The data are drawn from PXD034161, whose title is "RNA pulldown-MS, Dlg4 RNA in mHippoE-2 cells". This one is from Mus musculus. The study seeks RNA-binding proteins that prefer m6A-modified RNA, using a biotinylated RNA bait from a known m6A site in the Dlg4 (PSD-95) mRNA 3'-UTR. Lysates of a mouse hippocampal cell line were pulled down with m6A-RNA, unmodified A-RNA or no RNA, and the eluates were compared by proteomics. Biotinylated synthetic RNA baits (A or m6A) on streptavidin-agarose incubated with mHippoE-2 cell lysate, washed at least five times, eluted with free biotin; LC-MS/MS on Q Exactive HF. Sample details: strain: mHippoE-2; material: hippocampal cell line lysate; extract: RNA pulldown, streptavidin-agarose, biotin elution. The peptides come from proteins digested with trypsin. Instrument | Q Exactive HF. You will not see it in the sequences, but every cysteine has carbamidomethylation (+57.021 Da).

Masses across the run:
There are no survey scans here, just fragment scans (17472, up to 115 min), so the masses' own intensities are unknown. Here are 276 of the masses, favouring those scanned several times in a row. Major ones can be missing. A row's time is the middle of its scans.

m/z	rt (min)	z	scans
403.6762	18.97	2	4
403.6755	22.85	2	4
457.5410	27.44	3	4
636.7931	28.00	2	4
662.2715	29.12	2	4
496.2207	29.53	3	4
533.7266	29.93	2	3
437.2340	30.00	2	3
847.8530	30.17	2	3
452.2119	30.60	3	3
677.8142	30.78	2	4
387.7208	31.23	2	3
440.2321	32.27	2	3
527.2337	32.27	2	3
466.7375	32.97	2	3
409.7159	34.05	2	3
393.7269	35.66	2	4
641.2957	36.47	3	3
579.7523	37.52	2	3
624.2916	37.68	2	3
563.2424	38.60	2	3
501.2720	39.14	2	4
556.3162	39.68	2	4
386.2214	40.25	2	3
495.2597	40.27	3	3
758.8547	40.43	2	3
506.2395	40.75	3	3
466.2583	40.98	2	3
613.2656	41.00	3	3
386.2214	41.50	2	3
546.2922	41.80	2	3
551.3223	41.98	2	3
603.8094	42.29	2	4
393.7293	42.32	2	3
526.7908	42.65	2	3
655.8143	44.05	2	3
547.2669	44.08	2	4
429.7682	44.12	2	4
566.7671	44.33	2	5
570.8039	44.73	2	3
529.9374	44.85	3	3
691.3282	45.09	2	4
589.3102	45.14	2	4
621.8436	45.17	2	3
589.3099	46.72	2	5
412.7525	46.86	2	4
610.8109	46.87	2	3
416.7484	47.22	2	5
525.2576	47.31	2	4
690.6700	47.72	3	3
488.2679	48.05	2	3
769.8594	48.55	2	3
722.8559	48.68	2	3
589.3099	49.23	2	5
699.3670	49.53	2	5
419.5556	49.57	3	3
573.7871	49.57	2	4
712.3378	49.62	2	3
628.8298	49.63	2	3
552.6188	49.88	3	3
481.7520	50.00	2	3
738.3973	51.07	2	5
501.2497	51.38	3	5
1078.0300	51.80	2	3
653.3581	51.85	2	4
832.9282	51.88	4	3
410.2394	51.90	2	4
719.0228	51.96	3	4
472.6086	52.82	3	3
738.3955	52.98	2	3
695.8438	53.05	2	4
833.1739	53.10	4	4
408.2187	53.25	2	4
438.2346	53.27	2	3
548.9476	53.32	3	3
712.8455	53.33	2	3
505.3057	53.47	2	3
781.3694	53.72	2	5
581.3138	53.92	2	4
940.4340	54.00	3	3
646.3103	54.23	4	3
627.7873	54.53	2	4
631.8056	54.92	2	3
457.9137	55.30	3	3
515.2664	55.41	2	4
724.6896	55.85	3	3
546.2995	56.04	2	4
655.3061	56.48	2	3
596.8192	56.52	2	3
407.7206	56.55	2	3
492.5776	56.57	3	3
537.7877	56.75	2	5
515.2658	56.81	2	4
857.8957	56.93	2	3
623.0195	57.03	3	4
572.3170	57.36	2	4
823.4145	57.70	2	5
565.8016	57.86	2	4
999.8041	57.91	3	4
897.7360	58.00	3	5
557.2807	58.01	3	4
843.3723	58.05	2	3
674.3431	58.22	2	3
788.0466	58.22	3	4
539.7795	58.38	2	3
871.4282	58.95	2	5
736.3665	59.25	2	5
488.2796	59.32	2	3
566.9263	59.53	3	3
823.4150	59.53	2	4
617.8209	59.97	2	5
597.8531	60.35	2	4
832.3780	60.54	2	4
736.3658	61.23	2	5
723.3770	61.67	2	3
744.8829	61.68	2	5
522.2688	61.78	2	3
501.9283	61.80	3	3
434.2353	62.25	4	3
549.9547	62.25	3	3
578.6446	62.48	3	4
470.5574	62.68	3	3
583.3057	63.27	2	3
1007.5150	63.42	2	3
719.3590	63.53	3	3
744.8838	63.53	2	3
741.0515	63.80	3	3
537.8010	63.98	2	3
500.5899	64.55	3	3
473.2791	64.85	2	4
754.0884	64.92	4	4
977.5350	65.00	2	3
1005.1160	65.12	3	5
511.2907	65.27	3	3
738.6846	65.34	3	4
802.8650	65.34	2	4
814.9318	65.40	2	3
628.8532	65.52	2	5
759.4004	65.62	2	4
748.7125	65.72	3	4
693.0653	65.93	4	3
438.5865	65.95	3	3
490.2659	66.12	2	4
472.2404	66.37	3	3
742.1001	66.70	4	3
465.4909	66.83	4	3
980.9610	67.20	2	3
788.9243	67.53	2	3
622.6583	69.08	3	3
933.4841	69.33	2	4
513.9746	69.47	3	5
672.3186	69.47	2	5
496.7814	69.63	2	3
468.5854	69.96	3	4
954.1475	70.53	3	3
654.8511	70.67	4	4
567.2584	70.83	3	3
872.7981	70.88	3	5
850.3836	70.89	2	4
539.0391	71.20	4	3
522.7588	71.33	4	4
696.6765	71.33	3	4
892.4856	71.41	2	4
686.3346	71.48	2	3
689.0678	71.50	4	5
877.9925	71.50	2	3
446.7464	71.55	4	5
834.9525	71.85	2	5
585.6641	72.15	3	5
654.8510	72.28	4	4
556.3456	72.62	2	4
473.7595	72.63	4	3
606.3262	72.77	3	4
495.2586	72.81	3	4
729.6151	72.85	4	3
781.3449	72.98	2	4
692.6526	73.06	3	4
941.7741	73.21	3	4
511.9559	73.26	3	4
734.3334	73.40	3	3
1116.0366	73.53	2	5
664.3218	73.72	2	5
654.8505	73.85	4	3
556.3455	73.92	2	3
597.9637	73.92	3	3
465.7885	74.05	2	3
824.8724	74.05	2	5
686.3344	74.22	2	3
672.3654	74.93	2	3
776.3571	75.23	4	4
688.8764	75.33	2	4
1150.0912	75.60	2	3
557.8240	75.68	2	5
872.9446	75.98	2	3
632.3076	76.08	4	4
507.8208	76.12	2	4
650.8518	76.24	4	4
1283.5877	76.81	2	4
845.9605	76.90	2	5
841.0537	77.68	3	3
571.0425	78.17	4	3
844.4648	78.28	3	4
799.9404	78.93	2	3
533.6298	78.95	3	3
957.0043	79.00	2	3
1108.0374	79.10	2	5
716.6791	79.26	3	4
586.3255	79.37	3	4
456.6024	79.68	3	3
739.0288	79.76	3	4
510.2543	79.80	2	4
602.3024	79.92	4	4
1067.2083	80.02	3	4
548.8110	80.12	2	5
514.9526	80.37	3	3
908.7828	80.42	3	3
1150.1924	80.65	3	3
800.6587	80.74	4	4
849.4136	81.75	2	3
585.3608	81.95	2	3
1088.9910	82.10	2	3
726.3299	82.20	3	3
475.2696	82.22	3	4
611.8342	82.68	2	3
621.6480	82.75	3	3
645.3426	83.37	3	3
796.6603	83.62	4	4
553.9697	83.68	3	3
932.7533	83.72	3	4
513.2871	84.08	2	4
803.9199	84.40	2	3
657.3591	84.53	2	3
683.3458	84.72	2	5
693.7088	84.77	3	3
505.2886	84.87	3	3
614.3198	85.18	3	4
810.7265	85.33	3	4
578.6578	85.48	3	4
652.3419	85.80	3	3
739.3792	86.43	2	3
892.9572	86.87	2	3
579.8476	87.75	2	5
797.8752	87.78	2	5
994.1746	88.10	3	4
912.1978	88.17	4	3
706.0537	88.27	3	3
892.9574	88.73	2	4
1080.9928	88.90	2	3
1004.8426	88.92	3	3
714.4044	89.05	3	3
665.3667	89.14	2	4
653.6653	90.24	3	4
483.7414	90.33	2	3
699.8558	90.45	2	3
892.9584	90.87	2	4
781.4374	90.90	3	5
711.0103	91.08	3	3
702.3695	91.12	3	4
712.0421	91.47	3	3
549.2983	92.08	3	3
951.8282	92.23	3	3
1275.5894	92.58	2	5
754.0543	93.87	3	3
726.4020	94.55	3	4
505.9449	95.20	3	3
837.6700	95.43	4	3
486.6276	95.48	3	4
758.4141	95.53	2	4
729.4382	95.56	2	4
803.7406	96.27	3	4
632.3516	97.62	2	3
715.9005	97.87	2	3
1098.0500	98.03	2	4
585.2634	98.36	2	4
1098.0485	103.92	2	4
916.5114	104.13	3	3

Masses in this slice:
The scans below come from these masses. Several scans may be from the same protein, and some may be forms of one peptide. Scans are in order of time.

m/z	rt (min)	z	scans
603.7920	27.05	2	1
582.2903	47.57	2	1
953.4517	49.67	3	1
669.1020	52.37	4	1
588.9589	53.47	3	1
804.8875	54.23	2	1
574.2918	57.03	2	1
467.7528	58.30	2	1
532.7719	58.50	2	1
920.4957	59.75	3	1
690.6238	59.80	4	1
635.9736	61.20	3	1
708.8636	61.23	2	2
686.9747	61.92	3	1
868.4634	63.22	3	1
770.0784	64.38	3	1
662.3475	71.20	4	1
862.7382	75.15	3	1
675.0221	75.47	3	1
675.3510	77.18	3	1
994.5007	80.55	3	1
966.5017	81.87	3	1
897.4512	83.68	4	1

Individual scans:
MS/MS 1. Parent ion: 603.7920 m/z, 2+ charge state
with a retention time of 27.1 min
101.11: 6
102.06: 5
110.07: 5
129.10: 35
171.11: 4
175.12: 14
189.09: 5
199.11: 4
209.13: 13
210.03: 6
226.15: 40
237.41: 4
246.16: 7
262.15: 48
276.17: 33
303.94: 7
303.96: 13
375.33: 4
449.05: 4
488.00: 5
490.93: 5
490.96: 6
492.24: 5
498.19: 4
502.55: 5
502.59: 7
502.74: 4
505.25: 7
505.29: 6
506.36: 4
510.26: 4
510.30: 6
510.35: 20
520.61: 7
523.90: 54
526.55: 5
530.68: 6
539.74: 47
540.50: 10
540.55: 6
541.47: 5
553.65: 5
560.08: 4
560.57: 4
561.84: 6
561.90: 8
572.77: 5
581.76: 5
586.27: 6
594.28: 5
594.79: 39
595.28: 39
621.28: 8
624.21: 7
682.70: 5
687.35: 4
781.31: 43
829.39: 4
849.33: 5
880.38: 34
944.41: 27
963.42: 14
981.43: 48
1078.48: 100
Assignment: KPTVCESETR
Est. probability: 0.99
Source protein: Striated muscle-specific serine/threonine-protein kinase (Speg, Q62407)
Peaks accounted for: 101.11 -> a1, 102.06 -> imm. E, 171.11 -> internal-PT-CO, 175.12 -> y1, 199.11 -> internal-PT, 209.13 -> b2-NH3, 226.15 -> b2, 276.17 -> y2, 492.24 -> y4, 539.74 -> y9^2, 594.79 -> p-H2O^2, 595.28 -> p-NH3^2, 621.28 -> y5, 781.31 -> y6, 880.38 -> y7, 963.42 -> y8-H2O, 981.43 -> y8, 1078.48 -> y9

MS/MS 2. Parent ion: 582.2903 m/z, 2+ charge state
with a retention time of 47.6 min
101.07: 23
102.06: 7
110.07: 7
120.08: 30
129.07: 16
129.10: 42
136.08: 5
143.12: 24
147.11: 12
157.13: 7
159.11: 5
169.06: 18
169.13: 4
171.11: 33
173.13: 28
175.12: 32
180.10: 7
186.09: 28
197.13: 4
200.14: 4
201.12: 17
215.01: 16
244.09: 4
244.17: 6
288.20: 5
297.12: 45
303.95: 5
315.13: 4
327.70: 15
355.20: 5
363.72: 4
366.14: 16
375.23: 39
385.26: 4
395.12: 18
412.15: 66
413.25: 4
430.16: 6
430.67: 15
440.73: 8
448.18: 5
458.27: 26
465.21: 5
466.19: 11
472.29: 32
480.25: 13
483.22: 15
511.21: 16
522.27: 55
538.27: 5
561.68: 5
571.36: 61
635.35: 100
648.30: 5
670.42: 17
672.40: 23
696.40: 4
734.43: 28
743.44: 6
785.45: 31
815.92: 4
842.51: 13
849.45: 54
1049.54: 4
Assignment: EGQDVIM[+15.9949]SIR
Est. probability: 0.99
Source protein: Striated muscle-specific serine/threonine-protein kinase (Speg, Q62407)
Peaks accounted for: 101.07 -> imm. Q, 102.06 -> a1, 169.06 -> b2-H2O, 173.13 -> internal-SI-CO, 175.12 -> y1, 186.09 -> internal-GQ, 201.12 -> internal-SI, 244.09 -> internal-QD, 288.20 -> y2, 297.12 -> b3-H2O, 315.13 -> b3, 375.23 -> y3, 412.15 -> b4-H2O, 430.16 -> b4, 458.27 -> y4-CH4SO, 480.25 -> y8-H2O^2, 511.21 -> b5-H2O, 522.27 -> y4, 571.36 -> y5-CH4SO, 635.35 -> y5, 670.42 -> y6-CH4SO, 734.43 -> y6, 785.45 -> y7-CH4SO, 849.45 -> y7

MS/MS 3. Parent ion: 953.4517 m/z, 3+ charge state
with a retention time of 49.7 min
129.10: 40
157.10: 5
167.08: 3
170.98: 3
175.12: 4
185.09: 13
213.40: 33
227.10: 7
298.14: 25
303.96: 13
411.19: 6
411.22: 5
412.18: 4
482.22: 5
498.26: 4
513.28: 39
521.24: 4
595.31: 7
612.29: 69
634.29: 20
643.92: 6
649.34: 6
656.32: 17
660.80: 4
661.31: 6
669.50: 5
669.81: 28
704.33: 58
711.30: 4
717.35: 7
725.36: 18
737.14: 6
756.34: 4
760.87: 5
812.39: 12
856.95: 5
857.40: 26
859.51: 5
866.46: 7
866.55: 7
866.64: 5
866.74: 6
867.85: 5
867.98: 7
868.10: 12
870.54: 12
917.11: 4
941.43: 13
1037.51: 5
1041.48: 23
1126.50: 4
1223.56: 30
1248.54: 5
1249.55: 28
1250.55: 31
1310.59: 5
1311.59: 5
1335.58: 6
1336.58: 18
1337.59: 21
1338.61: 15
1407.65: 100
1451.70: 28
Assignment: TPSKDQEAPSPEALPSPGQESPDGPSPR
Est. probability: 0.90
Source protein: Striated muscle-specific serine/threonine-protein kinase (Speg, Q62407)
Peaks accounted for: 157.10 -> internal-PS-CO, 167.08 -> internal-PS-H2O, 175.12 -> y1, 185.09 -> internal-PS, 227.10 -> internal-PE, 298.14 -> internal-EAP, 411.19 -> internal-PSPE, 411.22 -> internal-PEAL, 412.18 -> internal-PGQE, 482.22 -> internal-PSPEA, 513.28 -> y5, 521.24 -> b10^2, 595.31 -> internal-PSPEAL, 612.29 -> y12^2, 634.29 -> b12^2, 660.80 -> b13-H2O^2, 661.31 -> b13-H2O^2 iso1, 669.81 -> b13^2, 704.33 -> y14^2, 717.35 -> b14-H2O^2, 725.36 -> y7, 760.87 -> y15^2, 812.39 -> y8, 857.40 -> b8, 941.43 -> y9, 1041.48 -> b10, 1126.50 -> y11, 1223.56 -> y12, 1250.55 -> b12-NH3, 1310.59 -> y13, 1311.59 -> y13 iso1, 1338.61 -> b13, 1407.65 -> y14, 1451.70 -> b14

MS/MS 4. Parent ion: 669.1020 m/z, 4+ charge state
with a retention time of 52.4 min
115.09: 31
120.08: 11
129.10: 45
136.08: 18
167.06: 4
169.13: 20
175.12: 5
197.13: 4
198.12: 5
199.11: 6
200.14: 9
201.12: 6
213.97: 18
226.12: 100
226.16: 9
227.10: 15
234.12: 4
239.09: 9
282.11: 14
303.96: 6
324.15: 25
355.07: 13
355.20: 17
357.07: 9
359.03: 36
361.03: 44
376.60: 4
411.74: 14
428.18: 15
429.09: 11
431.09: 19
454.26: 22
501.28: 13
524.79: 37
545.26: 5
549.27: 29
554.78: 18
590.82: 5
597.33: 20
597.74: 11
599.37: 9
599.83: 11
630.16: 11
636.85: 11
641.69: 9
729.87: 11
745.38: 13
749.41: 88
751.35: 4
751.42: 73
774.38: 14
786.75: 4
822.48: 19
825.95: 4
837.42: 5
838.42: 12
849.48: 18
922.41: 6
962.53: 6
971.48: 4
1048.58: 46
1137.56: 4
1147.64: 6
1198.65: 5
Assignment: DSPQPPEPQPVPEKVPEPKPEPVR
Est. probability: 0.90
Source protein: Striated muscle-specific serine/threonine-protein kinase (Speg, Q62407)
Peaks accounted for: 175.12 -> y1, 282.11 -> b3-H2O, 324.15 -> internal-PPE, 355.20 -> internal-PEK, 411.74 -> y7^2, 428.18 -> b4, 454.26 -> internal-VPEK, 501.28 -> y13^3, 524.79 -> y9^2, 549.27 -> internal-PQPPE, 597.33 -> y5, 641.69 -> y17^3, 749.41 -> y20^3, 751.42 -> y13^2, 822.48 -> y7, 849.48 -> y15^2, 1048.58 -> y9, 1147.64 -> y10

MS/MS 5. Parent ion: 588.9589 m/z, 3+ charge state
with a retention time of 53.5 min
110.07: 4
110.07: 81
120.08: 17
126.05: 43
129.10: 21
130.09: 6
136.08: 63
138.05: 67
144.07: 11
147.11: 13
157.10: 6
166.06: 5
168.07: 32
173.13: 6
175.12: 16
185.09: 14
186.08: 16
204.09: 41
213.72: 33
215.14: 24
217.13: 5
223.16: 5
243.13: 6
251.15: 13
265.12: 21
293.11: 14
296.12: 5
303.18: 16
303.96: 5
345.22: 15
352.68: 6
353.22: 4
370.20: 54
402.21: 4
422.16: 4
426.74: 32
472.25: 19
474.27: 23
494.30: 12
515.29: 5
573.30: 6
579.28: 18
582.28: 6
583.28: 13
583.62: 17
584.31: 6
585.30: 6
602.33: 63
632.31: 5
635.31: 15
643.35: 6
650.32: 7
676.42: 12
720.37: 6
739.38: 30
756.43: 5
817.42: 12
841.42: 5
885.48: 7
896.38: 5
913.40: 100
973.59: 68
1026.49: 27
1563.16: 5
Assignment: RLSDYYDIHQEIGR
Est. probability: 0.99
Source protein: Striated muscle-specific serine/threonine-protein kinase (Speg, Q62407)
Peaks accounted for: 110.07 -> imm. H, 136.08 -> imm. Y, 175.12 -> y1, 215.14 -> internal-EI-CO, 223.16 -> internal-IH-CO, 243.13 -> internal-EI, 251.15 -> internal-IH, 345.22 -> y3, 370.20 -> y6^2, 426.74 -> y7^2, 472.25 -> b4, 474.27 -> y4, 582.28 -> b9^2, 583.28 -> p-NH3^3, 583.62 -> p-NH3^3 iso1, 584.31 -> y5-H2O, 585.30 -> y5-NH3, 602.33 -> y5, 635.31 -> b5, 739.38 -> y6, 896.38 -> b7-NH3, 913.40 -> b7, 1026.49 -> b8

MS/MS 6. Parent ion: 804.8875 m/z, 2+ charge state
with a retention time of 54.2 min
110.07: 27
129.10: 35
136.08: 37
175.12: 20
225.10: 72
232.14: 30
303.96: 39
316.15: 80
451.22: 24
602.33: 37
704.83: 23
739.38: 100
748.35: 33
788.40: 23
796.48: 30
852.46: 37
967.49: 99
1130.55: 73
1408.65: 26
Relative to scan 5, the neutral mass is about 156.09 Da lighter. The peaks in common include scan 5's y1, y5 and y6. Moved by the same mass: that scan's b4 to 316.15 (b3 here).
Assignment: LSDYYDIHQEIGR
Est. probability: 0.99
Source protein: Striated muscle-specific serine/threonine-protein kinase (Speg, Q62407)
Peaks accounted for: 110.07 -> imm. H, 136.08 -> imm. Y, 175.12 -> y1, 232.14 -> y2, 316.15 -> b3, 602.33 -> y5, 704.83 -> y11^2, 739.38 -> y6, 748.35 -> y12^2, 852.46 -> y7, 967.49 -> y8, 1130.55 -> y9, 1408.65 -> y11

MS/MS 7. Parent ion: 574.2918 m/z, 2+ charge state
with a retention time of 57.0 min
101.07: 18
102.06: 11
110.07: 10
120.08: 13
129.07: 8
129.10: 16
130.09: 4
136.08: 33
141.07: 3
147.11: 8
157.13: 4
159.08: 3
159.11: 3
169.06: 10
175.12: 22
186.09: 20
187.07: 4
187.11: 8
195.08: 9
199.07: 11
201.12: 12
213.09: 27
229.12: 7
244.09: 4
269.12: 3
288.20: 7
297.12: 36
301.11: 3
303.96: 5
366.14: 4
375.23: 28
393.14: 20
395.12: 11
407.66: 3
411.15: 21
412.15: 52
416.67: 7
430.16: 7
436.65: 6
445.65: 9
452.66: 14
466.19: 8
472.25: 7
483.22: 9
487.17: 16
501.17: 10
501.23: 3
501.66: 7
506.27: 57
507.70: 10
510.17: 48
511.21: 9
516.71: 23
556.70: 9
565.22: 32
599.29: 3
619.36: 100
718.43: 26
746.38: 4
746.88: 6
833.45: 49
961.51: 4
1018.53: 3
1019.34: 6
Compared with scan 2, the neutral mass is about 16.00 Da lighter. The peaks in common include scan 2's b4, y1, y2 and y3. Shifted by that mass: scan 2's y4 to 506.27, y5 to 619.36, y6 to 718.43, y7 to 833.45.
Assignment: EGQDVIMSIR
Est. probability: 0.99
Source protein: Striated muscle-specific serine/threonine-protein kinase (Speg, Q62407)
Peaks accounted for: 101.07 -> imm. Q, 102.06 -> a1, 159.08 -> a2, 169.06 -> b2-H2O, 175.12 -> y1, 186.09 -> internal-GQ, 187.07 -> b2, 201.12 -> internal-SI, 244.09 -> internal-QD, 288.20 -> y2, 297.12 -> b3-H2O, 301.11 -> internal-GQD, 375.23 -> y3, 412.15 -> b4-H2O, 430.16 -> b4, 472.25 -> y8-H2O^2, 506.27 -> y4, 511.21 -> b5-H2O, 619.36 -> y5, 718.43 -> y6, 833.45 -> y7, 961.51 -> y8, 1018.53 -> y9

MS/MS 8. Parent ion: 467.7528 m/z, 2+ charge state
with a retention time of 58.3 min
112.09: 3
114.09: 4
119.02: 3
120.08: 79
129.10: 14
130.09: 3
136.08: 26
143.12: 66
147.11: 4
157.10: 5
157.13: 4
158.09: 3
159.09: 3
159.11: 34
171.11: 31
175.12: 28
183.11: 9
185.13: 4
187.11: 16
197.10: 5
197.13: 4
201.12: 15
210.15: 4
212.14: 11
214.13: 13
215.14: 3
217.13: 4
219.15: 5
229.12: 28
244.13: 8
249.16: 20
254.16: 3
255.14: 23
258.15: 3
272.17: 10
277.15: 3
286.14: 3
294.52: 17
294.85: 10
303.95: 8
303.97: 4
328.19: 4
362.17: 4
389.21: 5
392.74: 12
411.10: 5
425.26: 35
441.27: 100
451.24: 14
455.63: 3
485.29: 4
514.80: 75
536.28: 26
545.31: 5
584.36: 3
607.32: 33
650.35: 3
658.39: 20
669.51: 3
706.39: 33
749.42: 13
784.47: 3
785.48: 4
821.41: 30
Assignment: IDVAFVDR
Est. probability: 0.99
Source protein: Pachytene checkpoint protein 2 homolog (Trip13, Q3UA06)
Peaks accounted for: 112.09 -> imm. R-NH3, 120.08 -> imm. F, 158.09 -> y1-NH3, 175.12 -> y1, 201.12 -> a2, 229.12 -> b2, 286.14 -> internal-DVA, 328.19 -> b3, 362.17 -> internal-FVD, 389.21 -> y3, 536.28 -> y4, 607.32 -> y5, 706.39 -> y6, 821.41 -> y7

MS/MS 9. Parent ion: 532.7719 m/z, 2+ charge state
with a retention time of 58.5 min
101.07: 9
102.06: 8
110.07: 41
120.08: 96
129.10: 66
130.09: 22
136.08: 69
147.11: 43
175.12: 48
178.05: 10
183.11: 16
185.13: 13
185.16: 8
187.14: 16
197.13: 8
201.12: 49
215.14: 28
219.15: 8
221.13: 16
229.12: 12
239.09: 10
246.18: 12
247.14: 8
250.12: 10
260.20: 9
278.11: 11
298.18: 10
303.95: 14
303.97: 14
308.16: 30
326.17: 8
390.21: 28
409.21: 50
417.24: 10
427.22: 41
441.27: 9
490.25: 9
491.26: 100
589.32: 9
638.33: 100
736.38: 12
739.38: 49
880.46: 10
Assignment: [-17.0265]-QTLTFTTNR
Est. probability: 0.99
Source protein: Striated muscle-specific serine/threonine-protein kinase (Speg, Q62407)
Peaks accounted for: 101.07 -> imm. Q, 120.08 -> imm. F, 175.12 -> y1, 187.14 -> internal-TL-CO, 197.13 -> internal-TL-H2O, 215.14 -> internal-TL, 298.18 -> a3, 308.16 -> b3-H2O, 326.17 -> b3, 390.21 -> y3, 409.21 -> b4-H2O, 427.22 -> b4, 491.26 -> y4, 638.33 -> y5, 739.38 -> y6

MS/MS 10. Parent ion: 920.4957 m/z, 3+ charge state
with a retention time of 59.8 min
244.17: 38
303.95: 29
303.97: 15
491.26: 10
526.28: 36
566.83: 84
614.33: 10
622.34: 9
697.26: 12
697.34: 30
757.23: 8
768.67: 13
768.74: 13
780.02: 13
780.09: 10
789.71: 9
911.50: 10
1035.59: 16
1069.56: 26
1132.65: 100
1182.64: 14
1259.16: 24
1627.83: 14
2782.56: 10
Assignment: RLQESPSLSALSETQPPSPARPSVPK
Est. probability: 0.90
Source protein: Striated muscle-specific serine/threonine-protein kinase (Speg, Q62407)
Peaks accounted for: 244.17 -> y2, 491.26 -> b9-NH3^2, 526.28 -> b10-H2O^2, 566.83 -> y11^2, 614.33 -> b5, 622.34 -> y12-NH3^2, 911.50 -> b8, 1035.59 -> y10, 1069.56 -> b10, 1132.65 -> y11, 1182.64 -> b11, 1627.83 -> b15

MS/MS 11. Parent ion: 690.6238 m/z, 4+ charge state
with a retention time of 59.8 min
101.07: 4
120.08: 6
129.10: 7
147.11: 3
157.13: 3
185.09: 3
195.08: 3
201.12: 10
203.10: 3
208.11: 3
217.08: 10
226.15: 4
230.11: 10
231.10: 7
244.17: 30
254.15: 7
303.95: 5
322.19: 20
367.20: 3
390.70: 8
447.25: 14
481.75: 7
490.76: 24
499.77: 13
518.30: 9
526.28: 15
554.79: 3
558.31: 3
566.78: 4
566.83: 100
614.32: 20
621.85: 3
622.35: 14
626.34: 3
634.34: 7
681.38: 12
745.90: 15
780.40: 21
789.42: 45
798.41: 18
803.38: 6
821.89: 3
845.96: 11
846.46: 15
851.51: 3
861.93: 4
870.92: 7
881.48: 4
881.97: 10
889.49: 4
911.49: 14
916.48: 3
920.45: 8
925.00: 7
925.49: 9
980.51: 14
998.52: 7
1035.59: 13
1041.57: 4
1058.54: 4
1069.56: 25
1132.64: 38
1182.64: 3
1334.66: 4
Same neutral mass as scan 10, in a different charge state and at about the same time. The peaks in common include that scan's b5, b8, b10, b11, y2, y10, y11 and y11^2.
Assignment: RLQESPSLSALSETQPPSPARPSVPK
Est. probability: 0.99
Source protein: Striated muscle-specific serine/threonine-protein kinase (Speg, Q62407)
Peaks accounted for: 101.07 -> imm. Q, 129.10 -> y1-H2O, 147.11 -> y1, 185.09 -> internal-SP, 201.12 -> internal-SL, 203.10 -> internal-ET-CO, 217.08 -> internal-ES, 226.15 -> y2-H2O, 230.11 -> internal-TQ, 231.10 -> internal-ET, 244.17 -> y2, 390.70 -> b7-H2O^2, 447.25 -> b8-H2O^2, 490.76 -> b9-H2O^2, 499.77 -> b9^2, 518.30 -> y10^2, 526.28 -> b10-H2O^2, 558.31 -> y11-NH3^2, 566.83 -> y11^2, 614.32 -> b5, 621.85 -> y12-H2O^2, 622.35 -> y12-NH3^2, 626.34 -> b12-H2O^2, 681.38 -> y13^2, 745.90 -> y14^2, 780.40 -> b7-H2O, 789.42 -> y15^2, 798.41 -> b7, 845.96 -> y16^2, 846.46 -> y16^2 iso1, 851.51 -> y8, 881.48 -> y17^2, 911.49 -> b8, 916.48 -> y18-NH3^2, 925.00 -> y18^2, 925.49 -> y18^2 iso1, 980.51 -> b9-H2O, 998.52 -> b9, 1035.59 -> y10, 1041.57 -> a10, 1069.56 -> b10, 1132.64 -> y11, 1182.64 -> b11

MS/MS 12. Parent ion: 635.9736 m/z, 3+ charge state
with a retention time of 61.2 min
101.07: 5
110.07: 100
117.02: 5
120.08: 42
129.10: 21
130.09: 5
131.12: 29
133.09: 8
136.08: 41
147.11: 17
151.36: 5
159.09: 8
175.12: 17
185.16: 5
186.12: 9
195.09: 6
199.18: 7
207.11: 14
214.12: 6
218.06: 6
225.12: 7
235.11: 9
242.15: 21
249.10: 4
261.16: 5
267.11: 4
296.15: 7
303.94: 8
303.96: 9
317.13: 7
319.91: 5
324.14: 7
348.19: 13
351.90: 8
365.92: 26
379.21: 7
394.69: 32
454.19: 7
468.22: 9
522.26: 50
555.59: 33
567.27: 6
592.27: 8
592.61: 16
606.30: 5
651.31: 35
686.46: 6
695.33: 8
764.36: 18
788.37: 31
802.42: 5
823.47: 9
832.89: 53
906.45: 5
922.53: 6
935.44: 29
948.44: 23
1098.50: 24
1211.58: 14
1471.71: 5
Assignment: LQHGCVLYFHEAFER
Est. probability: 0.99
Source protein: Striated muscle-specific serine/threonine-protein kinase (Speg, Q62407)
Peaks accounted for: 101.07 -> imm. Q, 110.07 -> imm. H, 120.08 -> imm. F, 136.08 -> imm. Y, 175.12 -> y1, 195.09 -> internal-HG, 218.06 -> internal-GC, 225.12 -> b2-NH3, 242.15 -> b2, 249.10 -> internal-HE-H2O, 267.11 -> internal-HE, 317.13 -> internal-GCV, 379.21 -> b3, 394.69 -> y6^2, 454.19 -> internal-HGCV, 468.22 -> y7^2, 522.26 -> y4, 555.59 -> y13^3, 606.30 -> y9^2, 651.31 -> y5, 695.33 -> b6, 764.36 -> y12^2, 788.37 -> y6, 832.89 -> y13^2, 935.44 -> y7, 1098.50 -> y8, 1211.58 -> y9

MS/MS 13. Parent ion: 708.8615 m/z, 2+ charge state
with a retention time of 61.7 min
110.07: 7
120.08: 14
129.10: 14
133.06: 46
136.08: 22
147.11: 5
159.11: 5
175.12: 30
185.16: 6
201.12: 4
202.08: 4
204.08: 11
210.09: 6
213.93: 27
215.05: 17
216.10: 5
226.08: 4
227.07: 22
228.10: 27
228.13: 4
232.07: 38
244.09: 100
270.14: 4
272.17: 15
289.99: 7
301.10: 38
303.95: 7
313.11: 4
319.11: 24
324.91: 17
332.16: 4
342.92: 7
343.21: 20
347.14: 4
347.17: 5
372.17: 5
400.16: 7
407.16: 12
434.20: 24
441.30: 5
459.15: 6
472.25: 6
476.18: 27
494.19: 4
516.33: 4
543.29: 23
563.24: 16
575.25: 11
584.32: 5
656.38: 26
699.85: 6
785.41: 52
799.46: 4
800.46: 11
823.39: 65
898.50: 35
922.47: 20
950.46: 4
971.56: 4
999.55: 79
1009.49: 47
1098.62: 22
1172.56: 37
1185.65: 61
Assignment: ACSVTLELAEAPR
Est. probability: 0.99
Source protein: Striated muscle-specific serine/threonine-protein kinase (Speg, Q62407)
Peaks accounted for: 175.12 -> y1, 201.12 -> internal-VT, 204.08 -> a2, 232.07 -> b2, 272.17 -> y2, 301.10 -> b3-H2O, 319.11 -> b3, 343.21 -> y3, 347.14 -> internal-CSV, 400.16 -> b4-H2O, 472.25 -> y4, 543.29 -> y5, 584.32 -> y11-H2O^2, 656.38 -> y6, 699.85 -> p-H2O^2, 785.41 -> y7, 898.50 -> y8, 999.55 -> y9, 1098.62 -> y10, 1185.65 -> y11
Likely also present: DQYSVIFESGDR/2 at m/z 708.33, with 244.09 -> b2, 347.17 -> y3, 407.16 -> b3, 434.20 -> y4, 494.19 -> b4, 563.24 -> y5, 823.39 -> y7, 922.47 -> y8, 1009.49 -> y9, 1172.56 -> y10

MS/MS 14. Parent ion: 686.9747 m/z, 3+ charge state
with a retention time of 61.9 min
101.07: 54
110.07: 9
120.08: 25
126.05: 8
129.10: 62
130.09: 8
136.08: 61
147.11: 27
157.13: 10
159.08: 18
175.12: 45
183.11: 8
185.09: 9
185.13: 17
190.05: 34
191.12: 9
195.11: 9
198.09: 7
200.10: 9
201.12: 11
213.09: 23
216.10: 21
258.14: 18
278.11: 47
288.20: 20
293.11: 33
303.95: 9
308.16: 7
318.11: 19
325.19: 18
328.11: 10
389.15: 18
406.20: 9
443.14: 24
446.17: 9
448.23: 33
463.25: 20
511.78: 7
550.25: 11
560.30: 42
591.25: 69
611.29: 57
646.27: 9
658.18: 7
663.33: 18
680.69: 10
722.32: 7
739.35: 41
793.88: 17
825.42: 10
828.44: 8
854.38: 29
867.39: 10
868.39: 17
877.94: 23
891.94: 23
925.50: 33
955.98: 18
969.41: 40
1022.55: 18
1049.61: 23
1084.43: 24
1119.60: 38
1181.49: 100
Assignment: TGVYELSQPDDDQYCLR
Est. probability: 0.99
Source protein: Striated muscle-specific serine/threonine-protein kinase (Speg, Q62407)
Peaks accounted for: 101.07 -> imm. Q, 136.08 -> imm. Y, 159.08 -> b2, 175.12 -> y1, 183.11 -> internal-LS-H2O, 185.09 -> internal-PD-CO, 198.09 -> internal-SQ-H2O, 201.12 -> internal-LS, 213.09 -> internal-PD, 216.10 -> internal-SQ, 258.14 -> b3, 288.20 -> y2, 293.11 -> internal-YE, 328.11 -> internal-PDD, 406.20 -> internal-YEL, 443.14 -> internal-PDDD, 448.23 -> y3, 550.25 -> b5, 591.25 -> y9^2, 611.29 -> y4, 646.27 -> y10-H2O^2, 663.33 -> b6, 722.32 -> y5-NH3, 739.35 -> y5, 854.38 -> y6, 969.41 -> y7, 1084.43 -> y8, 1181.49 -> y9

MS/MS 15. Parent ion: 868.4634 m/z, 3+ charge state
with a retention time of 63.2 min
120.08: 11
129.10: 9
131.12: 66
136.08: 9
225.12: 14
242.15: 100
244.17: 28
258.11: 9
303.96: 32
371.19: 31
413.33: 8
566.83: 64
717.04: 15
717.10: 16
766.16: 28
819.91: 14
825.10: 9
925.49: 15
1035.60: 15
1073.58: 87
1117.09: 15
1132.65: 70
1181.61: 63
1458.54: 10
Compared with scan 10, this peptide measures about 156.10 Da lighter. Recurring here: that scan's y2, y10, y11 and y11^2.
Assignment: LQESPSLSALSETQPPSPARPSVPK
Est. probability: 0.90
Source protein: Striated muscle-specific serine/threonine-protein kinase (Speg, Q62407)
Peaks accounted for: 129.10 -> y1-H2O, 225.12 -> b2-NH3, 242.15 -> b2, 244.17 -> y2, 258.11 -> internal-QE, 371.19 -> b3, 566.83 -> y11^2, 1035.60 -> y10, 1073.58 -> y21^2, 1117.09 -> y22^2, 1132.65 -> y11, 1181.61 -> y23^2

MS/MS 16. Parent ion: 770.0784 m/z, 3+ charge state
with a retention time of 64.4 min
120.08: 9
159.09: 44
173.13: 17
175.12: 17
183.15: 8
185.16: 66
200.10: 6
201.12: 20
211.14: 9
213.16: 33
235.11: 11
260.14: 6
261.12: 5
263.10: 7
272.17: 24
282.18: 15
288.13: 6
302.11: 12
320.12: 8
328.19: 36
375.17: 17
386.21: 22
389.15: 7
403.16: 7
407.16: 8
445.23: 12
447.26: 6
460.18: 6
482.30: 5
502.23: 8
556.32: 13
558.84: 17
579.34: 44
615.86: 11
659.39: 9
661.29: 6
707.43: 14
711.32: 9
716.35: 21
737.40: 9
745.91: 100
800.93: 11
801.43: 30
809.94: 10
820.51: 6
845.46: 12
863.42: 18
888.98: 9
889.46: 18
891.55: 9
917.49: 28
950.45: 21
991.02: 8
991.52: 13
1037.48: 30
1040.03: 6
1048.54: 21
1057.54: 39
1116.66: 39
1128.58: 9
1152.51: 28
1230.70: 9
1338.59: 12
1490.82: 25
Assignment: IVDFGSAQPYNPQALKPLGHR
Est. probability: 0.99
Source protein: Striated muscle-specific serine/threonine-protein kinase (Speg, Q62407)
Peaks accounted for: 120.08 -> imm. F, 175.12 -> y1, 183.15 -> internal-PL-CO, 185.16 -> a2, 200.10 -> internal-AQ, 211.14 -> internal-PL, 213.16 -> b2, 235.11 -> internal-DF-CO, 261.12 -> internal-PY, 263.10 -> internal-DF, 320.12 -> internal-DFG, 328.19 -> b3, 375.17 -> internal-PYN, 407.16 -> internal-DFGS, 558.84 -> y10^2, 579.34 -> y5, 615.86 -> y11^2, 707.43 -> y6, 737.40 -> y13-NH3^2, 745.91 -> y13^2, 801.43 -> y14-NH3^2, 809.94 -> y14^2, 820.51 -> y7, 845.46 -> y15^2, 888.98 -> y16^2, 891.55 -> y8, 917.49 -> y17^2, 991.02 -> y18^2, 991.52 -> y18^2 iso1, 1040.03 -> y19-NH3^2, 1048.54 -> y19^2, 1116.66 -> y10, 1230.70 -> y11, 1490.82 -> y13
Likely also present: VTWDSSFCAVNPR/2 at m/z 769.86, with 201.12 -> b2, 272.17 -> y2, 386.21 -> y3, 502.23 -> b4, 556.32 -> y5, 716.35 -> y6, 863.42 -> y7, 950.45 -> y8, 1037.48 -> y9, 1152.51 -> y10, 1338.59 -> y11

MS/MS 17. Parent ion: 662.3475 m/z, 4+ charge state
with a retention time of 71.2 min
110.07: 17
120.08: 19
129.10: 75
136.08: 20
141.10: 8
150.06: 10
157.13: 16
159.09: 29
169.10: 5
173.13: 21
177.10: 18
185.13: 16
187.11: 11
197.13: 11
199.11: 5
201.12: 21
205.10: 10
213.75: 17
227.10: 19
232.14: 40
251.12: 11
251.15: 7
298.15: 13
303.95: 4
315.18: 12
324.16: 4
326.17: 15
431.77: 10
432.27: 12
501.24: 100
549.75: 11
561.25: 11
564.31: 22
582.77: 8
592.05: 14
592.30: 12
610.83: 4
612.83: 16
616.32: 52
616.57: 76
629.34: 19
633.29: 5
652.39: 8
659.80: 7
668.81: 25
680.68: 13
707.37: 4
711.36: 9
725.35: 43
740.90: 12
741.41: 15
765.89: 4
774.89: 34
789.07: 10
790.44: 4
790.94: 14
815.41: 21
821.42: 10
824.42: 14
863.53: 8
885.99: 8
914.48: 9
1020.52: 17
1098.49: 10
Assignment: LAPPEVPQTYHDTALVVWKPGDGR
Est. probability: 0.90
Source protein: Striated muscle-specific serine/threonine-protein kinase (Speg, Q62407)
Peaks accounted for: 110.07 -> imm. H, 136.08 -> imm. Y, 157.13 -> a2, 159.09 -> imm. W, 185.13 -> b2, 232.14 -> y2, 251.12 -> y5^2, 324.16 -> internal-PPE, 326.17 -> internal-PEV, 501.24 -> y5, 592.05 -> y21^4, 592.30 -> y21^4 iso1, 616.32 -> y22^4, 616.57 -> y22^4 iso1, 629.34 -> y6, 680.68 -> y18^3, 707.37 -> y13^2, 725.35 -> b13^2, 789.07 -> y21^3, 815.41 -> y7, 821.42 -> y22^3, 914.48 -> y8, 1020.52 -> y18^2

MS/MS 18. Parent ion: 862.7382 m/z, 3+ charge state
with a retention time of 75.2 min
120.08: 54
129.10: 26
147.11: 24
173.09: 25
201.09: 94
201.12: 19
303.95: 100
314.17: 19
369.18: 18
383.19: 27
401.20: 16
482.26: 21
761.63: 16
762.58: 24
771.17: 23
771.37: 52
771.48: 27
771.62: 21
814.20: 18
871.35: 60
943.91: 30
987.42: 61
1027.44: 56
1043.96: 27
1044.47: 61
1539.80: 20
Assignment: AELSVLSAQTAMEVEGVGEDEEHR
Est. probability: 0.90
Source protein: Striated muscle-specific serine/threonine-protein kinase (Speg, Q62407)
Peaks accounted for: 173.09 -> a2, 201.09 -> b2, 201.12 -> internal-LS, 314.17 -> b3, 383.19 -> b4-H2O, 401.20 -> b4, 482.26 -> b5-H2O, 871.35 -> y7, 943.91 -> y17^2, 987.42 -> y18^2, 1027.44 -> y9, 1043.96 -> y19^2, 1044.47 -> y19^2 iso1

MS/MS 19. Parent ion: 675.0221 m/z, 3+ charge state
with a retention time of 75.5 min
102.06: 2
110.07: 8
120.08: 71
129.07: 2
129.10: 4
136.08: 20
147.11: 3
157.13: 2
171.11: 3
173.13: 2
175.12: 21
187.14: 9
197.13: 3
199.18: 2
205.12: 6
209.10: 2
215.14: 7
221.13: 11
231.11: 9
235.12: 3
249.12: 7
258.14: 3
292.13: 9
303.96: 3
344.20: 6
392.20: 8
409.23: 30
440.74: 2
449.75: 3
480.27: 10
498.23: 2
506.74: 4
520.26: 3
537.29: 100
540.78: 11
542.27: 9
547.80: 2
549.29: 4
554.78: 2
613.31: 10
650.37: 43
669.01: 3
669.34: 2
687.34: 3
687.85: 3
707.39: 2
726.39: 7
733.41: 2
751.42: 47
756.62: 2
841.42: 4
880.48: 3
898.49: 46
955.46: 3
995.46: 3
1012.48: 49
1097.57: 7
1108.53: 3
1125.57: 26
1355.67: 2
Assignment: GAYIHALDNGLFTLGAPHR
Est. probability: 0.99
Source protein: Protein FRG1 (Frg1, P97376)
Peaks accounted for: 110.07 -> imm. H, 120.08 -> imm. F, 129.07 -> b2, 136.08 -> imm. Y, 171.11 -> internal-GL, 175.12 -> y1, 187.14 -> internal-TL-CO, 197.13 -> internal-TL-H2O, 205.12 -> y3^2, 209.10 -> internal-HA, 215.14 -> internal-TL, 221.13 -> internal-FT-CO, 231.11 -> internal-FT-H2O, 235.12 -> internal-PH, 249.12 -> internal-FT, 292.13 -> b3, 392.20 -> y3-NH3, 409.23 -> y3, 440.74 -> y8-H2O^2, 449.75 -> y8^2, 480.27 -> y4, 498.23 -> b10-NH3^2, 506.74 -> b10^2, 520.26 -> y5-NH3, 537.29 -> y5, 542.27 -> b5, 554.78 -> b11-NH3^2, 613.31 -> b6, 650.37 -> y6, 669.01 -> p-H2O^3, 669.34 -> p-NH3^3, 687.34 -> b13^2, 687.85 -> b13^2 iso1, 726.39 -> b7, 733.41 -> y7-H2O, 751.42 -> y7, 841.42 -> b8, 880.48 -> y8-H2O, 898.49 -> y8, 955.46 -> b9, 995.46 -> b10-NH3, 1012.48 -> b10, 1097.57 -> a11, 1108.53 -> b11-NH3, 1125.57 -> b11, 1355.67 -> b13-H2O

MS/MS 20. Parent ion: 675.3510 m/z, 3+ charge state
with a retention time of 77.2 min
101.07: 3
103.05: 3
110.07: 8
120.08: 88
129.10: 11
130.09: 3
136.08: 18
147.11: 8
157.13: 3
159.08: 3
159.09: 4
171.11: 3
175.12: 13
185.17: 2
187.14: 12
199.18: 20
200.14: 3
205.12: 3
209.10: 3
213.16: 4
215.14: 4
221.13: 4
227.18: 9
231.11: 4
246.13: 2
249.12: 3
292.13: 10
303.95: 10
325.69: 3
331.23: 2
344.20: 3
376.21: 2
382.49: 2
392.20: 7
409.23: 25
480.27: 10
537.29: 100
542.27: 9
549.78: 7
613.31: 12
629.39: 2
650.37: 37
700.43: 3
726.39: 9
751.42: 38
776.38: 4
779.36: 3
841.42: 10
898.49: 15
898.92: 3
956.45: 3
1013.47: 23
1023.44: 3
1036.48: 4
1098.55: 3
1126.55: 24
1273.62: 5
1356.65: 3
Relative to scan 19, this peptide measures about 0.99 Da heavier. Recurring here: scan 19's y1, y3, y3^2, y4, y5, y6, y7 and y8. Shifted by that mass: scan 19's b9 to 956.45, b10 to 1013.47, b11 to 1126.55.
Assignment: GAYIHALDN[+0.9840]GLFTLGAPHR
Est. probability: 0.99
Source protein: Protein FRG1 (Frg1, P97376)
Peaks accounted for: 101.07 -> a2, 110.07 -> imm. H, 120.08 -> imm. F, 136.08 -> imm. Y, 171.11 -> internal-GL, 175.12 -> y1, 187.14 -> internal-TL-CO, 205.12 -> y3^2, 209.10 -> internal-HA, 215.14 -> internal-TL, 221.13 -> internal-FT-CO, 231.11 -> internal-FT-H2O, 249.12 -> internal-FT, 292.13 -> b3, 325.69 -> y6^2, 376.21 -> y7^2, 392.20 -> y3-NH3, 409.23 -> y3, 480.27 -> y4, 537.29 -> y5, 542.27 -> b5, 613.31 -> b6, 650.37 -> y6, 726.39 -> b7, 751.42 -> y7, 841.42 -> b8, 898.49 -> y8, 956.45 -> b9, 1013.47 -> b10, 1098.55 -> a11, 1126.55 -> b11, 1273.62 -> b12, 1356.65 -> b13-H2O

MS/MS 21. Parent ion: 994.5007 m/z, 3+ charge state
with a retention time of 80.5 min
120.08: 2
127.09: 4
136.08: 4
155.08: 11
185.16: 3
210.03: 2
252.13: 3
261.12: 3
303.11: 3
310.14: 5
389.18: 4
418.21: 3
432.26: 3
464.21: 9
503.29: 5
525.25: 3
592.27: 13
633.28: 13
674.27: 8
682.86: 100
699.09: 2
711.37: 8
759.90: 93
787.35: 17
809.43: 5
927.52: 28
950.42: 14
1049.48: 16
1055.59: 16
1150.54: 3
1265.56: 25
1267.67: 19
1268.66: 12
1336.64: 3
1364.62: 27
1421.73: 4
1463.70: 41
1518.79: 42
Assignment: AACYAHLYVTDVVPGPPDGAPEVVAVTGR
Est. probability: 0.99
Source protein: Striated muscle-specific serine/threonine-protein kinase (Speg, Q62407)
Peaks accounted for: 127.09 -> internal-PG-CO, 136.08 -> imm. Y, 155.08 -> internal-PG, 252.13 -> internal-PGP, 303.11 -> b3, 310.14 -> internal-PPD, 432.26 -> y4, 464.21 -> internal-PGPPD, 503.29 -> y5, 525.25 -> b9^2, 633.28 -> b11^2, 674.27 -> b6, 682.86 -> y14^2, 711.37 -> y15^2, 759.90 -> y16^2, 787.35 -> b7, 809.43 -> y17^2, 927.52 -> y9, 950.42 -> b8, 1049.48 -> b9, 1055.59 -> y11, 1150.54 -> b10, 1265.56 -> b11, 1267.67 -> y13, 1336.64 -> a12, 1364.62 -> b12, 1421.73 -> y15, 1463.70 -> b13, 1518.79 -> y16

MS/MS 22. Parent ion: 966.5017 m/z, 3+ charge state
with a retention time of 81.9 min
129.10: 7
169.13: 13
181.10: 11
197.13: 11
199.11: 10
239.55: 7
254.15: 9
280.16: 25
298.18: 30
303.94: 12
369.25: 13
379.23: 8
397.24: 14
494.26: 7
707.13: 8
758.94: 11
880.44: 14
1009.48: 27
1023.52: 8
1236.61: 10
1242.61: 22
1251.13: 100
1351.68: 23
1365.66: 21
Assignment: VPTVPPRPGSSLSGSIENLESEAVFEAK
Est. probability: 0.90
Source protein: Striated muscle-specific serine/threonine-protein kinase (Speg, Q62407)
Peaks accounted for: 129.10 -> y1-H2O, 169.13 -> a2, 181.10 -> internal-PT-H2O, 197.13 -> b2, 199.11 -> internal-PT, 280.16 -> b3-H2O, 298.18 -> b3, 369.25 -> a4, 379.23 -> b4-H2O, 397.24 -> b4, 494.26 -> y4, 880.44 -> y8, 1009.48 -> y9, 1236.61 -> y11, 1242.61 -> y24-NH3^2, 1251.13 -> y24^2, 1365.66 -> y12

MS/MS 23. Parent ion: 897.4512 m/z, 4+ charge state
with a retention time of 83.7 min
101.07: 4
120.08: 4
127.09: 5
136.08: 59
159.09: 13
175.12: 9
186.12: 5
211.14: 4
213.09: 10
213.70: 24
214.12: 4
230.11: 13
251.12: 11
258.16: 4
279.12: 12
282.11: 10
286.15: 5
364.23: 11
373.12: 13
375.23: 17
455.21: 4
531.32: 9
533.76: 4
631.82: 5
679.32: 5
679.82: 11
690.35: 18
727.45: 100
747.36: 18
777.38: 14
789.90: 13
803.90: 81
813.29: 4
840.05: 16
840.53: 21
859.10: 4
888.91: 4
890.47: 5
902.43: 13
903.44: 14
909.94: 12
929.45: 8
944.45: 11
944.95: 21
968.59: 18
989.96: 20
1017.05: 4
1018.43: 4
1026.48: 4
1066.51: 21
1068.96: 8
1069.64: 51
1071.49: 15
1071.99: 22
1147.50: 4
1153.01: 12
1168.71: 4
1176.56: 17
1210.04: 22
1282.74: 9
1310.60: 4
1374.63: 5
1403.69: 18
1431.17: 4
Assignment: RVDGESVWHPVSSGIPDCYYNVTQLPVGVTVR
Est. probability: 0.99
Source protein: Striated muscle-specific serine/threonine-protein kinase (Speg, Q62407)
Peaks accounted for: 101.07 -> imm. Q, 120.08 -> b2-NH3^2, 136.08 -> imm. Y, 159.09 -> imm. W, 175.12 -> y1, 186.12 -> internal-NV-CO, 211.14 -> internal-IP, 213.09 -> internal-PD, 214.12 -> internal-NV, 230.11 -> internal-TQ, 258.16 -> internal-VW-CO, 286.15 -> internal-VW, 364.23 -> y7^2, 373.12 -> internal-PDC, 375.23 -> y3, 531.32 -> y5, 533.76 -> b9^2, 631.82 -> b11^2, 727.45 -> y7, 747.36 -> b14^2, 803.90 -> b15^2, 813.29 -> internal-PDCYYN, 840.05 -> b22^3, 840.53 -> y8, 909.94 -> b17^2, 929.45 -> b8, 968.59 -> y9, 989.96 -> b18^2, 1066.51 -> b9, 1069.64 -> y10, 1071.49 -> b19^2, 1071.99 -> b19^2 iso1, 1153.01 -> b20^2, 1168.71 -> y11, 1210.04 -> b21^2, 1282.74 -> y12

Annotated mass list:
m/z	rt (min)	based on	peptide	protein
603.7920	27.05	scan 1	KPTVCESETR	Speg
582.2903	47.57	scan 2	EGQDVIM[+15.9949]SIR	Speg
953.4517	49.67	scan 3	TPSKDQEAPSPEALPSPGQESPDGPSPR	Speg
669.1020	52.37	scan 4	DSPQPPEPQPVPEKVPEPKPEPVR	Speg
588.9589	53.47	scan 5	RLSDYYDIHQEIGR	Speg
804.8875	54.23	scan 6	LSDYYDIHQEIGR	Speg
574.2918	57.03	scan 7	EGQDVIMSIR	Speg
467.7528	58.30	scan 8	IDVAFVDR	Trip13
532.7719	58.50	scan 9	[-17.0265]-QTLTFTTNR	Speg
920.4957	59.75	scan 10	RLQESPSLSALSETQPPSPARPSVPK	Speg
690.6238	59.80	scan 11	RLQESPSLSALSETQPPSPARPSVPK	Speg
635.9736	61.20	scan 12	LQHGCVLYFHEAFER	Speg
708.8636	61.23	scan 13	ACSVTLELAEAPR	Speg
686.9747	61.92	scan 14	TGVYELSQPDDDQYCLR	Speg
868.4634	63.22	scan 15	LQESPSLSALSETQPPSPARPSVPK	Speg
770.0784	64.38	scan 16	IVDFGSAQPYNPQALKPLGHR	Speg
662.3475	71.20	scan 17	LAPPEVPQTYHDTALVVWKPGDGR	Speg
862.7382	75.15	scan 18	AELSVLSAQTAMEVEGVGEDEEHR	Speg
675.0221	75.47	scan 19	GAYIHALDNGLFTLGAPHR	Frg1
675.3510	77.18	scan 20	GAYIHALDN[+0.9840]GLFTLGAPHR	Frg1
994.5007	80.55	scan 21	AACYAHLYVTDVVPGPPDGAPEVVAVTGR	Speg
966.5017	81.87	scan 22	VPTVPPRPGSSLSGSIENLESEAVFEAK	Speg
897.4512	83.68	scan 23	RVDGESVWHPVSSGIPDCYYNVTQLPVGVTVR	Speg

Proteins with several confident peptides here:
- Scans 1, 2, 3, 4, 5, 6, 7, 9, 10, 11, 12, 13, 14, 15, 16, 17, 18, 21, 22 and 23: 18 peptides of Striated muscle-specific serine/threonine-protein kinase (Speg, Q62407). These scans cover residues 887-896, 1274-1302, 1439-1455, 1479-1491, 1575-1598, 1601-1614, 1657-1671, 1693-1702, 1984-2011, 2165-2190, 2206-2229, 2313-2340, 2684-2707, 2717-2748, 3096-3116 and 3224-3232 of its 3262 residues.